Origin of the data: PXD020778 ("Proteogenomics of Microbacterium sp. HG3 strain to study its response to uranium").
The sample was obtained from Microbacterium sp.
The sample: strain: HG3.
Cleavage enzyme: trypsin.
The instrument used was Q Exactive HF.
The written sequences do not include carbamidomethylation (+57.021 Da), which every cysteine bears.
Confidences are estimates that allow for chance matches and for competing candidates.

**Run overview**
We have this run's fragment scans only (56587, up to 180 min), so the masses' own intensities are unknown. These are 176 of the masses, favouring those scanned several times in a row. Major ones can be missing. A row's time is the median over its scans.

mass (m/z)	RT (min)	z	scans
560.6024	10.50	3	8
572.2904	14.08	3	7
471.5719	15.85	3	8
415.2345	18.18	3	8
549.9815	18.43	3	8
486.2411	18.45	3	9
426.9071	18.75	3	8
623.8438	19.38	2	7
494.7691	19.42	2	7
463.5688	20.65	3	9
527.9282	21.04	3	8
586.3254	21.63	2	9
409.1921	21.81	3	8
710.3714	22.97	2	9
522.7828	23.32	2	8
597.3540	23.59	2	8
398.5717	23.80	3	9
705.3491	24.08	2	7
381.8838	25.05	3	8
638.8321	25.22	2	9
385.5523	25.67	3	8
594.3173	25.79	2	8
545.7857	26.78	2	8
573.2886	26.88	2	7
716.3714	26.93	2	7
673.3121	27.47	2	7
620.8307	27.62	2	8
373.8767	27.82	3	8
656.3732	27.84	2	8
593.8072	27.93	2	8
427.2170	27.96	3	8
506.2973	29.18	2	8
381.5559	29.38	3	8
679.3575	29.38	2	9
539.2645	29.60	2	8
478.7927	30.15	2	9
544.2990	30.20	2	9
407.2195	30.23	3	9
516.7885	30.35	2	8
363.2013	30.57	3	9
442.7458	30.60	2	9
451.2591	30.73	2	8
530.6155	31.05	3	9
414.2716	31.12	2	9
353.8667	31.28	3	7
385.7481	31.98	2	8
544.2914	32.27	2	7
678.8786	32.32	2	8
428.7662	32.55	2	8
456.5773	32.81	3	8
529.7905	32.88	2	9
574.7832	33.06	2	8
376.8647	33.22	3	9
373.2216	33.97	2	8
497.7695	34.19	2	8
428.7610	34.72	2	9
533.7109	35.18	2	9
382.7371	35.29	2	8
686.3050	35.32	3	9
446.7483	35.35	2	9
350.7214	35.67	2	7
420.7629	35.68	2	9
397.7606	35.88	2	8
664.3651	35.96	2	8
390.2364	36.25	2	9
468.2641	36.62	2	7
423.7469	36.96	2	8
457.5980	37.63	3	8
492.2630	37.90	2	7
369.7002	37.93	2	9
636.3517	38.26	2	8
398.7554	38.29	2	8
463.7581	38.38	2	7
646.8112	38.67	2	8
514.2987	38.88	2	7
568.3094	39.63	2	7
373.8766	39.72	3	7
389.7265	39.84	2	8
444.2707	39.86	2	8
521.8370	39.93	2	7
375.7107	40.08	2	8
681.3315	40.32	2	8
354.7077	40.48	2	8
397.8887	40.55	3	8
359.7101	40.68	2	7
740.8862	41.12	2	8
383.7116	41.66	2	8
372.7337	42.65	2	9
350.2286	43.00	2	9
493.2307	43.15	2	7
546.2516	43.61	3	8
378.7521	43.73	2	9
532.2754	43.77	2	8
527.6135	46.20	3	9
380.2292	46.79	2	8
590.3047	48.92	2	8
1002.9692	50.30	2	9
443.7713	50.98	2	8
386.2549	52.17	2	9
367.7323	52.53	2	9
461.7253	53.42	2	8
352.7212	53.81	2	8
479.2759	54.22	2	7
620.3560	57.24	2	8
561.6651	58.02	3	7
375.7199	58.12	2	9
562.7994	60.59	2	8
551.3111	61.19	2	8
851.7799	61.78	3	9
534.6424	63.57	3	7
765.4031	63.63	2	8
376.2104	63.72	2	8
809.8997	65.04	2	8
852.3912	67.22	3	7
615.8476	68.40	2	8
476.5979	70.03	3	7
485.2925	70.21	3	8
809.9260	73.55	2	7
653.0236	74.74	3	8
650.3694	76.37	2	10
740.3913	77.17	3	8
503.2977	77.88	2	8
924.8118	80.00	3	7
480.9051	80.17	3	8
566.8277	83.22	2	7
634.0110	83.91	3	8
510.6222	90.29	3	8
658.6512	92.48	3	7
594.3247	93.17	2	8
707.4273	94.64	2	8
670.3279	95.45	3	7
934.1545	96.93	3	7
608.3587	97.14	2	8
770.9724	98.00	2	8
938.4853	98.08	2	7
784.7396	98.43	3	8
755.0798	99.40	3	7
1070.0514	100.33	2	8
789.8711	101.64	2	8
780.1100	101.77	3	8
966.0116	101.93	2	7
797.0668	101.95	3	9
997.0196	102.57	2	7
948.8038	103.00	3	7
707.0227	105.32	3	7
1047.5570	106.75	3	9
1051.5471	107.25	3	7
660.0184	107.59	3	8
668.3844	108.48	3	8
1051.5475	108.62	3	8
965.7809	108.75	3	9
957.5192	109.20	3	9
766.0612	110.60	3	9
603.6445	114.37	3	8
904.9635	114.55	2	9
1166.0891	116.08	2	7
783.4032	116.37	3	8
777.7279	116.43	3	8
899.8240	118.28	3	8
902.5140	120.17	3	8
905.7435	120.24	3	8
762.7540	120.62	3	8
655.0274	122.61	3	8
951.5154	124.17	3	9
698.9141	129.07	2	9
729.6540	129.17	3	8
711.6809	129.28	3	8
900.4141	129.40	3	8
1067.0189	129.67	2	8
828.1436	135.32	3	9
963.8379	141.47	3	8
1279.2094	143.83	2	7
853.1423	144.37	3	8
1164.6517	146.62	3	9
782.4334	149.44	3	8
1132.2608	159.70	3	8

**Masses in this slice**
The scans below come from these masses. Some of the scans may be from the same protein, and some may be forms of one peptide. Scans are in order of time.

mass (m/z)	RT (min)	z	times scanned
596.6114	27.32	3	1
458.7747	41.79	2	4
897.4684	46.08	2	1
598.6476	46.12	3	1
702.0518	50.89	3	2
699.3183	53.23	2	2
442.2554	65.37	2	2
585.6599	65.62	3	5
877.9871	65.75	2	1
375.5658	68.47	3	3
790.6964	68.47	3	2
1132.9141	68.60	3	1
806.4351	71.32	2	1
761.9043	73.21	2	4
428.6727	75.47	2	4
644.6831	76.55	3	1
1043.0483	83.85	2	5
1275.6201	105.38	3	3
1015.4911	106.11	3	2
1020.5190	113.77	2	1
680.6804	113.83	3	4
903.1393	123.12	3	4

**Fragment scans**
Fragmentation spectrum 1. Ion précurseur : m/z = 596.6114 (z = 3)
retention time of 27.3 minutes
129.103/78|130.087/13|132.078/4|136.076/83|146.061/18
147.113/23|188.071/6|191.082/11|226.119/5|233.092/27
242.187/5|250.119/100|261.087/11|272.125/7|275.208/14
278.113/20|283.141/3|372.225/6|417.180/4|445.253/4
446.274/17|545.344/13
Proposed sequence: unidentified

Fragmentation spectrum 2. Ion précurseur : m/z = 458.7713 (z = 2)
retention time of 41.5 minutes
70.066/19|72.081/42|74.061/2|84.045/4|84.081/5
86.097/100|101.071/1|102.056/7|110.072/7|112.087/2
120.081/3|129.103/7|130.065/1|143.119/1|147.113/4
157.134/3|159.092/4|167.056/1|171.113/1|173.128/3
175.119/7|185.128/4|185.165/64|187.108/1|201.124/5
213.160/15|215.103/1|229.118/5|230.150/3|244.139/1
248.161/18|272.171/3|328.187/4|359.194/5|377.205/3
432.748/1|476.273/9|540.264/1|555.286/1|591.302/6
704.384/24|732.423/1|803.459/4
Proposed sequence: LVLDVETK [99%]
From: DNA-directed RNA polymerase subunit alpha (NMQ05_14460, A0ACD4B485, Microbacterium maritypicum)
Peak annotations: 72.08 = immonium V | 74.06 = immonium T | 84.05 = immonium E-18 | 84.08 = immonium K-17 | 86.10 = immonium L/I | 102.06 = immonium E | 129.10 = y1-18 | 147.11 = y1 | 185.17 = a2 | 187.11 = int DV-28 | 201.12 = int LD-28 | 213.16 = b2 | 215.10 = int DV | 229.12 = int LD | 230.15 = y2-18 | 248.16 = y2 | 328.19 = int VLD | 359.19 = y3-18 | 377.21 = y3 | 476.27 = y4 | 591.30 = y5 | 704.38 = y6 | 803.46 = y7

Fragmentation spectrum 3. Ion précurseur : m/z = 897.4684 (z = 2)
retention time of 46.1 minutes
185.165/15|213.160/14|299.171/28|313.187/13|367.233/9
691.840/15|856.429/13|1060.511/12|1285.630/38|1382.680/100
Proposed sequence: VIAGAPPQGFGGAAEGAAPR [90%]
Peak annotations: 185.17 = a2 | 213.16 = b2 | 313.19 = int IAGA | 691.84 = y15(2+) | 856.43 = y10 | 1060.51 = y12 | 1285.63 = y14 | 1382.68 = y15

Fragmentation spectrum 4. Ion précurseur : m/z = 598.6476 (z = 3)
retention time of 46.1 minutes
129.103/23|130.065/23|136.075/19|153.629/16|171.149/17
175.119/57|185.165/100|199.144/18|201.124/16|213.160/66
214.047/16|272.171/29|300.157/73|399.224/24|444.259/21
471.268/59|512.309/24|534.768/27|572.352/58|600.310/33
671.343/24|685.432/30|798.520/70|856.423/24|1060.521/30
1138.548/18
The same neutral mass as scan 3, at another charge and at about the same time. Shared peaks include scan 3's b2, y10 and y12.
Proposed sequence: VIAGAPPQGFGGAAEGAAPR [90%]
Peak annotations: 175.12 = y1 | 185.17 = a2 | 213.16 = b2 | 272.17 = y2 | 471.27 = y5 | 600.31 = y6 | 671.34 = y7 | 856.42 = y10 | 1060.52 = y12

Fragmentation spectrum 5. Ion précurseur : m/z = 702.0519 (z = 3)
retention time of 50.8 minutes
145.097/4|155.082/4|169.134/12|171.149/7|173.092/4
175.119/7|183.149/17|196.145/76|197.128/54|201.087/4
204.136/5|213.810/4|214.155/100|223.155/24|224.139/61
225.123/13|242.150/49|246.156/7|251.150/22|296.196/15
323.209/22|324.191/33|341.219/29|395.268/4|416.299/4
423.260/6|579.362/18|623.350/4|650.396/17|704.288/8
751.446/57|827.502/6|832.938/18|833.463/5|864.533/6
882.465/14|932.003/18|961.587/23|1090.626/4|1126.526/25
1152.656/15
Proposed sequence: QLVVSSERDEPITAYLRK [99%]
From: DNA-directed RNA polymerase subunit alpha (NMQ05_14460, A0ACD4B485, Microbacterium maritypicum)
Peak annotations: 145.10 = int TA-28 | 155.08 = int TA-18 | 173.09 = int TA | 214.16 = a2 | 224.14 = b2-18 | 225.12 = b2-17 | 242.15 = b2 | 323.21 = b3-18 | 324.19 = b3-17 | 341.22 = b3 | 416.30 = y3 | 423.26 = b4-17 | 579.36 = y4 | 650.40 = y5 | 751.45 = y6 | 832.94 = y14(2+) | 864.53 = y7 | 882.47 = y15(2+) | 932.00 = y16(2+) | 961.59 = y8 | 1090.63 = y9

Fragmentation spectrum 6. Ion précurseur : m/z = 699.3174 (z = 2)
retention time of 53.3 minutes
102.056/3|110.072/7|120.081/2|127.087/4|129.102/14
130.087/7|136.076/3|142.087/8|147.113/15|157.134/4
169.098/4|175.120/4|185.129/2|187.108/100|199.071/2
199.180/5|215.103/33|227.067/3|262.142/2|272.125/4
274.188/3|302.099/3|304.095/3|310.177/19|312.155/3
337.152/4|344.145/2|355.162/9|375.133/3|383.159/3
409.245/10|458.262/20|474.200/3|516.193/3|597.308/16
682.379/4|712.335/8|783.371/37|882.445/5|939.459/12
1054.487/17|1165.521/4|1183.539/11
Proposed sequence: DVEDGVADGMVYK [99%]
Peak annotations: 102.06 = immonium E | 129.10 = y1-18 | 130.09 = y1-17 | 136.08 = immonium Y | 147.11 = y1 | 187.11 = a2 | 215.10 = b2 | 272.13 = int DGV | 302.10 = int EDG | 304.10 = int DGM | 310.18 = y2 | 344.15 = b3 | 375.13 = int ADGM | 409.25 = y3 | 516.19 = b5 | 597.31 = y5 | 712.34 = y6 | 783.37 = y7 | 882.45 = y8 | 939.46 = y9 | 1054.49 = y10 | 1165.52 = y11-18 | 1183.54 = y11

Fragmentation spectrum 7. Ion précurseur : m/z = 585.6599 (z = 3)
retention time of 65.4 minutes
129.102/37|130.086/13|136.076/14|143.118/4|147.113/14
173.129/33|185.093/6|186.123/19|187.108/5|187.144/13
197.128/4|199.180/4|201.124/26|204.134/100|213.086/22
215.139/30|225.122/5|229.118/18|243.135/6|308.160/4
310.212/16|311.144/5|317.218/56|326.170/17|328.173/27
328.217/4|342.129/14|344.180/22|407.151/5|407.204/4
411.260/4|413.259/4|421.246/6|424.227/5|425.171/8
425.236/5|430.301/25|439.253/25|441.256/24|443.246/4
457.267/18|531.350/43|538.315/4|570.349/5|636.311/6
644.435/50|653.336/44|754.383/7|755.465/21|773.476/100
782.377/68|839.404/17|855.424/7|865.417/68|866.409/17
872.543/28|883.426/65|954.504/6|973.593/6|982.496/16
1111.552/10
Proposed sequence: NGRIPDETVELTLIGK [99%]
Peak annotations: 129.10 = y1-18 | 130.09 = y1-17 | 147.11 = y1 | 173.13 = int TV-28 | 185.09 = int PD-28 | 186.12 = y2-18 | 187.11 = y2-17 | 187.14 = int LT-28 | 197.13 = int LT-18 | 201.12 = int TV | 204.13 = y2 | 213.09 = int PD | 215.14 = int LT | 225.12 = int EL-18 | 229.12 = int VE | 243.14 = int EL | 311.14 = b3-17 | 317.22 = y3 | 326.17 = int IPD | 328.17 = b3 | 342.13 = int PDE | 344.18 = int ELT | 413.26 = a4 | 424.23 = b4-17 | 430.30 = y4 | 441.26 = b4 | 457.27 = int ELTL | 531.35 = y5 | 538.32 = b5 | 636.31 = b6-17 | 644.44 = y6 | 653.34 = b6 | 754.38 = a7 | 755.47 = y7-18 | 773.48 = y7 | 782.38 = b7 | 865.42 = b8-18 | 872.54 = y8 | 883.43 = b8 | 954.50 = a9 | 973.59 = y9 | 982.50 = b9

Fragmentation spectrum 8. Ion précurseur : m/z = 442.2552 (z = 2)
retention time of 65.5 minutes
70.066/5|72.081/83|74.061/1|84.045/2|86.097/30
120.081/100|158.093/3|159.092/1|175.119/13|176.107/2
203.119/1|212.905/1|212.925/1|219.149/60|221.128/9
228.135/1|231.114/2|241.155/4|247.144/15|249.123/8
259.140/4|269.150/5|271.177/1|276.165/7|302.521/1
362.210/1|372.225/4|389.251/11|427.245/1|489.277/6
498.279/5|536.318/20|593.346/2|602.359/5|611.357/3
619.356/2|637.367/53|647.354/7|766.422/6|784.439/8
Proposed sequence: VFTFLTR [99%]
From: Tyrosine--tRNA ligase (tyrS, A0A4Y3QKL5, Microbacterium testaceum)
Peak annotations: 72.08 = immonium V | 74.06 = immonium T | 86.10 = immonium L/I | 120.08 = immonium F | 158.09 = y1-17 | 175.12 = y1 | 219.15 = a2 | 221.13 = int FT-28 | 231.11 = int FT-18 | 247.14 = b2 | 249.12 = int FT | 259.14 = y2-17 | 276.17 = y2 | 362.21 = int TFL | 372.23 = y3-17 | 389.25 = y3 | 536.32 = y4 | 619.36 = y5-18 | 637.37 = y5 | 766.42 = y6-18 | 784.44 = y6

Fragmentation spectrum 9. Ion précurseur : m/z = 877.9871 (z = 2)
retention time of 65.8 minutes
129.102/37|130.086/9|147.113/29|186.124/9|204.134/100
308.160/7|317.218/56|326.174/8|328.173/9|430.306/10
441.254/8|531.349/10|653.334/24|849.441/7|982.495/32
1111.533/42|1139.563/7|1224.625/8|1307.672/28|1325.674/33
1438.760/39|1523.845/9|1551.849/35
Same neutral mass as scan 7, in a different charge state and at about the same time. The peaks in common include scan 7's b4, b6, b9, y1, y2, y3, y4 and y5.
Proposed sequence: NGRIPDETVELTLIGK [99%]
Peak annotations: 129.10 = y1-18 | 130.09 = y1-17 | 147.11 = y1 | 186.12 = y2-18 | 204.13 = y2 | 317.22 = y3 | 326.17 = int IPD | 328.17 = b3 | 430.31 = y4 | 441.25 = b4 | 531.35 = y5 | 653.33 = b6 | 982.50 = b9 | 1111.53 = b10 | 1224.63 = b11 | 1307.67 = b12-18 | 1325.67 = b12 | 1438.76 = b13 | 1523.85 = a14 | 1551.85 = b14

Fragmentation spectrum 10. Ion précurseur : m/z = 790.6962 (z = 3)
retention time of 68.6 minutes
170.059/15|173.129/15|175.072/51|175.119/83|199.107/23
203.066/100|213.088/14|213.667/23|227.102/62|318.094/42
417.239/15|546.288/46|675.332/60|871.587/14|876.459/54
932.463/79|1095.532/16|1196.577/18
Proposed sequence: SDDPEYPRVDTYGSLEELER [90%]
Peak annotations: 175.07 = a2 | 175.12 = y1 | 199.11 = int PE-28 | 203.07 = b2 | 213.09 = int DP | 227.10 = int PE | 318.09 = b3 | 546.29 = y4 | 675.33 = y5 | 932.46 = y8 | 1095.53 = y9 | 1196.58 = y10

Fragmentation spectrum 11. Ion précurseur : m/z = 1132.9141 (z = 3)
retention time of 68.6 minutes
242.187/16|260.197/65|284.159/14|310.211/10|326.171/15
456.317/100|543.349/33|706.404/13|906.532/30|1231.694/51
Proposed sequence: GRGYVSATQNRNEYAEAGQIPIDSIYSPVLK [60%]; another sequence or form [40%]
From: DNA-directed RNA polymerase subunit alpha (NMQ05_14460, A0ACD4B485, Microbacterium maritypicum), if the peptide is right
Peak annotations: 242.19 = y2-18 | 260.20 = y2 | 284.16 = int SPV | 310.21 = int PVL | 326.17 = int PID | 456.32 = y4 | 543.35 = y5 | 906.53 = y8 | 1231.69 = y11

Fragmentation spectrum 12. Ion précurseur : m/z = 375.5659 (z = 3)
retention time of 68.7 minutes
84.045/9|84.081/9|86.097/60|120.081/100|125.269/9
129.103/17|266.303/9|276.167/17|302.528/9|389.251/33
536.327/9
Compared with scan 8, the neutral mass is about 241.18 Da heavier. Recurring here: that scan's y2, y3 and y4.
Proposed sequence: LKVFTFLTR [90%]
From: Tyrosine--tRNA ligase (tyrS, A0A4Y3QKL5, Microbacterium testaceum)
Peak annotations: 84.08 = immonium K-17 | 86.10 = immonium L/I | 120.08 = immonium F | 276.17 = y2 | 389.25 = y3 | 536.33 = y4

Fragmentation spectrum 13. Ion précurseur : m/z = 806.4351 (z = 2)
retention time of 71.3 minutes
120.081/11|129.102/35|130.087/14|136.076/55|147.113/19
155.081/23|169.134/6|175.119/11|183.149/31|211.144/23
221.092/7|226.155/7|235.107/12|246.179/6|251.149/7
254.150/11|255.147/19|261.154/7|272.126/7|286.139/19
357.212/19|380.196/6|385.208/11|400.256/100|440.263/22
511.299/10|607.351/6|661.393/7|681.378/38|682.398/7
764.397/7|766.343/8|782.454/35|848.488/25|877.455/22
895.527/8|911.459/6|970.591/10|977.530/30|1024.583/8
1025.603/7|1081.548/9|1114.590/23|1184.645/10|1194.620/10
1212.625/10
Proposed sequence: IDGVLHEFSTIPGVK [90%]
From: DNA-directed RNA polymerase subunit alpha (NMQ05_14460, A0ACD4B485, Microbacterium maritypicum)
Peak annotations: 120.08 = immonium F | 129.10 = y1-18 | 130.09 = y1-17 | 147.11 = y1 | 246.18 = y2 | 254.15 = int PGV | 272.13 = int DGV | 286.14 = b3 | 357.21 = a4 | 380.20 = int LHE | 385.21 = b4 | 400.26 = y4 | 764.40 = b7 | 848.49 = y8 | 911.46 = b8 | 977.53 = y9 | 1114.59 = y10 | 1194.62 = b11-18 | 1212.63 = b11
Apparently also in the isolation window: DFTRDNKPLGTFELTGIAPAPR (3+), giving 175.12 = y1 | 440.26 = y4 | 511.30 = y5 | 782.45 = y8 | 1024.58 = y10

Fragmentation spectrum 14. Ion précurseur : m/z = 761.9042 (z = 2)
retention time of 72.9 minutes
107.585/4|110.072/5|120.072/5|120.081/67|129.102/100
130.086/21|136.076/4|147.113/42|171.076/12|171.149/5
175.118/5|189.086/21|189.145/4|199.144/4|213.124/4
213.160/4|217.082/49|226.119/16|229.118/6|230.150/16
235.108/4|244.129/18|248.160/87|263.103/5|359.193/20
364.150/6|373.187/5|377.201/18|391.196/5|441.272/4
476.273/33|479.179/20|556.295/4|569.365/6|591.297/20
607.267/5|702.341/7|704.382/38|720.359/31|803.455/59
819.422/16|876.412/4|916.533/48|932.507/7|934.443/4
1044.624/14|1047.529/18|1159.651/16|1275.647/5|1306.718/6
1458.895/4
Against scan 2, this peptide measures about 606.27 Da heavier. Recurring here: scan 2's y1, y2, y3, y4, y5, y6 and y7. Shifted by that mass: scan 2's b2 to 819.42 (b7 here).
Proposed sequence: TDFDKLVLDVETK [99%]
From: DNA-directed RNA polymerase subunit alpha (NMQ05_14460, A0ACD4B485, Microbacterium maritypicum)
Peak annotations: 120.08 = immonium F | 129.10 = y1-18 | 130.09 = y1-17 | 147.11 = y1 | 189.09 = a2 | 213.16 = int LV | 217.08 = b2 | 229.12 = int LD | 230.15 = y2-18 | 235.11 = int DF-28 | 244.13 = int DK | 248.16 = y2 | 263.10 = int DF | 359.19 = y3-18 | 364.15 = b3 | 377.20 = y3 | 391.20 = int FDK | 441.27 = int LVLD | 476.27 = y4 | 479.18 = b4 | 591.30 = y5 | 607.27 = b5 | 702.34 = b6-18 | 704.38 = y6 | 720.36 = b6 | 803.46 = y7 | 819.42 = b7 | 916.53 = y8 | 932.51 = b8 | 1044.62 = y9 | 1047.53 = b9 | 1159.65 = y10 | 1275.65 = b11 | 1306.72 = y11

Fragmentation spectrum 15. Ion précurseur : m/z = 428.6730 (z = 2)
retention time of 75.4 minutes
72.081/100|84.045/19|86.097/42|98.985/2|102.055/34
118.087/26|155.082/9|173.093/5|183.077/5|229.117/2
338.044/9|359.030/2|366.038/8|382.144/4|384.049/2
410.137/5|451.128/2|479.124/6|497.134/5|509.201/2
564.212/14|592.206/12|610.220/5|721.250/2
Proposed sequence: unknown

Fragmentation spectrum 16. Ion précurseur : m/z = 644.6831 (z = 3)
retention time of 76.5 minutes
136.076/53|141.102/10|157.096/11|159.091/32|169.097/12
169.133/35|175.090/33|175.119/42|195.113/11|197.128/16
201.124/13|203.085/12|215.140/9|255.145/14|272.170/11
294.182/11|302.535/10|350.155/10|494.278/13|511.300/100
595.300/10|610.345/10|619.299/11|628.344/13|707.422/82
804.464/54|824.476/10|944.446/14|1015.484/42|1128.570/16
Proposed sequence: AMFAPFHAAALPPVPAAPR [99%]
Peak annotations: 141.10 = int AP-28 | 169.10 = int AP | 169.13 = int PV-28 | 175.09 = a2 | 175.12 = y1 | 195.11 = int PP | 197.13 = int PV | 203.09 = b2 | 255.15 = y2-17 | 272.17 = y2 | 294.18 = int PPV | 350.16 = b3 | 494.28 = y5-17 | 511.30 = y5 | 595.30 = int PFHAAA | 707.42 = y7 | 944.45 = b9 | 1015.48 = b10 | 1128.57 = b11

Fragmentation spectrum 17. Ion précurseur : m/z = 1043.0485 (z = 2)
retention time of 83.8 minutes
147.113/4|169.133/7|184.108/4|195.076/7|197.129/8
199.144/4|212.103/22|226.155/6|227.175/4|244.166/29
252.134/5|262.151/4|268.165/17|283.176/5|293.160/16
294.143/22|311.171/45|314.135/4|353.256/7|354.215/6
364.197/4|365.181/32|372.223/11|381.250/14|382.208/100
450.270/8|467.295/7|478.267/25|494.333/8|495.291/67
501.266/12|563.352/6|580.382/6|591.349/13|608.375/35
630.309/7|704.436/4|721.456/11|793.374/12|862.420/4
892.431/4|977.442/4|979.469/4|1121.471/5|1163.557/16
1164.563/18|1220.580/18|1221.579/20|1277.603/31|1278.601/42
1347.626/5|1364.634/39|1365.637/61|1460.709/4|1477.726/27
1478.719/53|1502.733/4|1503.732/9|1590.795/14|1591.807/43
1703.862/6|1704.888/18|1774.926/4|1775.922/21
Proposed sequence: NPVAIILSGGPSSVYEEGAPK [99%]
Peak annotations: 147.11 = y1 | 169.13 = int PV-28 | 184.11 = a2 | 195.08 = b2-17 | 197.13 = int PV | 212.10 = b2 | 226.16 = y2-18 | 227.18 = int II | 244.17 = y2 | 268.17 = int PVA | 283.18 = a3 | 293.16 = b3-18 | 294.14 = b3-17 | 311.17 = b3 | 354.22 = y4-18 | 364.20 = b4-18 | 365.18 = b4-17 | 372.22 = y4 | 381.25 = int PVAI | 382.21 = b4 | 467.30 = a5 | 478.27 = b5-17 | 494.33 = int PVAII | 495.29 = b5 | 501.27 = y5 | 580.38 = a6 | 591.35 = b6-17 | 608.38 = b6 | 630.31 = y6 | 704.44 = b7-17 | 721.46 = b7 | 793.37 = y7 | 979.47 = y9 | 1163.56 = y11 | 1164.56 = y11 iso1 | 1220.58 = y12 | 1221.58 = y12 iso1 | 1277.60 = y13 | 1278.60 = y13 iso1 | 1364.63 = y14 | 1365.64 = y14 iso1 | 1477.73 = y15 | 1590.80 = y16 | 1774.93 = y18

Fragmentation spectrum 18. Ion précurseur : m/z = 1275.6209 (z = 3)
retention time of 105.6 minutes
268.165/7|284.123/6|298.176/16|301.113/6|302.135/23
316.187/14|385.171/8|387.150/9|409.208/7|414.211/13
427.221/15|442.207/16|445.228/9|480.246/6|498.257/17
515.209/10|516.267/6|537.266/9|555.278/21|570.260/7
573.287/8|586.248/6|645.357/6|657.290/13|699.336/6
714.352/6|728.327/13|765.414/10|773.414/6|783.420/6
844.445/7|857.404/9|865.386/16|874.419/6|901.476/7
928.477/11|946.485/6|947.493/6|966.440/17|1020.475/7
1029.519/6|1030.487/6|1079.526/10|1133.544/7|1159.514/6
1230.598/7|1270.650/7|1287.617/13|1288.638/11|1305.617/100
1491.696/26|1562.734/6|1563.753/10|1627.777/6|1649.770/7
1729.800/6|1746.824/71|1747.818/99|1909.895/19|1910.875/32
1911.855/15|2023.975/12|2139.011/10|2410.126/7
Proposed sequence: TLTEAGPLYTGLAQGDVDIYPSAWPELTHASYMEK [99%]
Peak annotations: 268.17 = int GPL | 284.12 = int TEA-18 | 298.18 = b3-18 | 301.11 = int QGD | 302.14 = int TEA | 316.19 = b3 | 387.15 = int GDVD | 427.22 = b4-18 | 442.21 = int PSAW | 445.23 = b4 | 498.26 = b5-18 | 516.27 = b5 | 555.28 = b6-18 | 570.26 = y4 | 573.29 = b6 | 645.36 = int PLYTGL | 657.29 = y5 | 728.33 = y6 | 765.41 = b8-18 | 783.42 = b8 | 865.39 = y7 | 928.48 = b9-18 | 946.49 = b9 | 947.49 = b9 iso1 | 966.44 = y8 | 1029.52 = b10-18 | 1079.53 = y9 | 1270.65 = b13-18 | 1287.62 = y11-18 | 1305.62 = y11 | 1491.70 = y12 | 1562.73 = y13 | 1649.77 = y14 | 1729.80 = y15-17 | 1746.82 = y15 | 1747.82 = y15 iso1 | 1909.90 = y16

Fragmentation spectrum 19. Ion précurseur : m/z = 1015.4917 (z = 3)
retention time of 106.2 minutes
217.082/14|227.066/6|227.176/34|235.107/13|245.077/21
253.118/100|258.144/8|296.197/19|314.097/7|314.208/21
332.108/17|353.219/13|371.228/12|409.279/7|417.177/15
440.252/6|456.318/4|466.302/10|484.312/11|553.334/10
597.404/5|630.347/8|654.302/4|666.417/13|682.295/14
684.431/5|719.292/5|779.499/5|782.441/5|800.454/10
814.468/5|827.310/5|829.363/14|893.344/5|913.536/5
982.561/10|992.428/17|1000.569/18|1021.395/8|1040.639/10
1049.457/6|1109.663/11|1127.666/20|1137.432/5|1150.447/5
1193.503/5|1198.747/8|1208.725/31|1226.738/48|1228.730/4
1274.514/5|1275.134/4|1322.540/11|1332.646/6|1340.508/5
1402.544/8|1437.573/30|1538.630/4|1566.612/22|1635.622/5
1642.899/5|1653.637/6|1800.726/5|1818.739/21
Proposed sequence: LISLGLSLKDSVPGFDGAHFYGGSEDESF [90%]
From: DNA-directed RNA polymerase subunit alpha (NMQ05_14460, A0ACD4B485, Microbacterium maritypicum)
Peak annotations: 217.08 = int SE | 227.07 = int ED-18 | 227.18 = b2 | 235.11 = y2-18 | 245.08 = int ED | 253.12 = y2 | 258.14 = int SLG | 296.20 = b3-18 | 314.10 = int SED-18 | 314.21 = b3 | 332.11 = int SED | 371.23 = int ISLG | 409.28 = b4-18 | 417.18 = int PGFD | 456.32 = a5 | 466.30 = b5-18 | 484.31 = b5 | 597.40 = b6 | 666.42 = b7-18 | 684.43 = b7 | 779.50 = b8-18 | 827.31 = y8 | 1040.64 = b10 | 1109.66 = b11-18 | 1127.67 = b11 | 1137.43 = y10 | 1198.75 = a12 | 1208.73 = b12-18 | 1226.74 = b12 | 1274.51 = y11 | 1402.54 = y13 | 1642.90 = b16 | 1800.73 = y17-18 | 1818.74 = y17

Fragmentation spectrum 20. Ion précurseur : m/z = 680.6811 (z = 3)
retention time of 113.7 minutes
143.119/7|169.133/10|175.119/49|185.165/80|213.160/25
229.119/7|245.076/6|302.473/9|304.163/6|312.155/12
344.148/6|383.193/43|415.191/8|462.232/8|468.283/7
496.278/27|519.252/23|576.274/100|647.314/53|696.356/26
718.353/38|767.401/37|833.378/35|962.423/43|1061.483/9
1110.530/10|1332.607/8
Proposed sequence: IVPVDAIAEAVEDAAGGSAER [99%]
Peak annotations: 175.12 = y1 | 185.17 = a2 | 213.16 = b2 | 229.12 = int VE | 245.08 = int ED | 304.16 = y2 | 312.16 = int PVD | 344.15 = int VED | 383.19 = int PVDA | 462.23 = y4 | 496.28 = int PVDAI | 519.25 = y5 | 576.27 = y6 | 647.31 = y7 | 718.35 = y8 | 833.38 = y9 | 962.42 = y10 | 1061.48 = y11 | 1332.61 = y14

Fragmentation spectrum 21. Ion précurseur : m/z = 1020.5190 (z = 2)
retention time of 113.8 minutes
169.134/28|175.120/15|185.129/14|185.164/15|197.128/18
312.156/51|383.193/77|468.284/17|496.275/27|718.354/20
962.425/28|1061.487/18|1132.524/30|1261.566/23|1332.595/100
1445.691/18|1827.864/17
Same neutral mass as scan 20, in a different charge state and at about the same time. Shared peaks include that scan's y1, y8, y10, y11 and y14.
Proposed sequence: IVPVDAIAEAVEDAAGGSAER [90%]
Peak annotations: 169.13 = int VP-28 | 175.12 = y1 | 185.13 = int AI | 185.16 = a2 | 197.13 = int VP | 312.16 = int PVD | 383.19 = int PVDA | 496.28 = int PVDAI | 718.35 = y8 | 962.43 = y10 | 1061.49 = y11 | 1132.52 = y12 | 1261.57 = y13 | 1332.60 = y14 | 1445.69 = y15 | 1827.86 = y19

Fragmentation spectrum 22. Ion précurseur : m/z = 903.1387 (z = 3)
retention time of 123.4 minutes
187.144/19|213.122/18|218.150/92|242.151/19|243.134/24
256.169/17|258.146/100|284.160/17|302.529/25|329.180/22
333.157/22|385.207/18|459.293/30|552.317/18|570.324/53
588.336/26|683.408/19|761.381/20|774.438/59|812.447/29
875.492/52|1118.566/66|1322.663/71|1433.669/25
Proposed sequence: TGVVAAALELFNAQGFDQTSVEQIAK [90%]
Peak annotations: 218.15 = y2 | 242.15 = int QI | 243.13 = int LE | 258.15 = b3 | 333.16 = int FNA | 385.21 = int AALE | 459.29 = y4 | 552.32 = b7-18 | 570.32 = b7 | 588.34 = y5 | 683.41 = b8 | 761.38 = y14(2+) | 774.44 = y7 | 812.45 = b9 | 875.49 = y8 | 1118.57 = y10 | 1322.66 = y12

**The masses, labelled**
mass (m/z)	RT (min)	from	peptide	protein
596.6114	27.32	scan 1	unlabelled	-
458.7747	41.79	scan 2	LVLDVETK	DNA-directed RNA polymerase subunit alpha (A0ACD4B485)
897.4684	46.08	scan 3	VIAGAPPQGFGGAAEGAAPR	-
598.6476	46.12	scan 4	VIAGAPPQGFGGAAEGAAPR	-
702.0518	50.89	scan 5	QLVVSSERDEPITAYLRK	DNA-directed RNA polymerase subunit alpha (A0ACD4B485)
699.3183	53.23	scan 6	DVEDGVADGMVYK	-
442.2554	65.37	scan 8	VFTFLTR	tyrS
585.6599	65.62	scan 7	NGRIPDETVELTLIGK	-
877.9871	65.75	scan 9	NGRIPDETVELTLIGK	-
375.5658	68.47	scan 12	LKVFTFLTR	tyrS
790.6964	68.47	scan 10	SDDPEYPRVDTYGSLEELER	-
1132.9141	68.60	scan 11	GRGYVSATQNRNEYAEAGQIPIDSIYSPVLK (uncertain)	DNA-directed RNA polymerase subunit alpha (A0ACD4B485), if the peptide is right
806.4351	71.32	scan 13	IDGVLHEFSTIPGVK	DNA-directed RNA polymerase subunit alpha (A0ACD4B485)
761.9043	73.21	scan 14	TDFDKLVLDVETK	DNA-directed RNA polymerase subunit alpha (A0ACD4B485)
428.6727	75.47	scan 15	unlabelled	-
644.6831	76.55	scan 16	AMFAPFHAAALPPVPAAPR	-
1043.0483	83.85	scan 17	NPVAIILSGGPSSVYEEGAPK	-
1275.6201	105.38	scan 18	TLTEAGPLYTGLAQGDVDIYPSAWPELTHASYMEK	-
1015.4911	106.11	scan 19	LISLGLSLKDSVPGFDGAHFYGGSEDESF	DNA-directed RNA polymerase subunit alpha (A0ACD4B485)
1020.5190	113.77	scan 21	IVPVDAIAEAVEDAAGGSAER	-
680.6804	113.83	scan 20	IVPVDAIAEAVEDAAGGSAER	-
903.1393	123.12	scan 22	TGVVAAALELFNAQGFDQTSVEQIAK	-

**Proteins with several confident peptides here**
- Scans 2, 5, 13, 14 and 19: 5 peptides of DNA-directed RNA polymerase subunit alpha (NMQ05_14460, A0ACD4B485, Microbacterium maritypicum). These scans cover residues 56-70, 82-99, 187-199 and 301-329 of its 329 residues. Scan 11 may belong here too.
- Scans 8 and 12: 2 peptides of Tyrosine--tRNA ligase (tyrS, A0A4Y3QKL5, Microbacterium testaceum). These scans cover residues 287-295 of its 437 residues.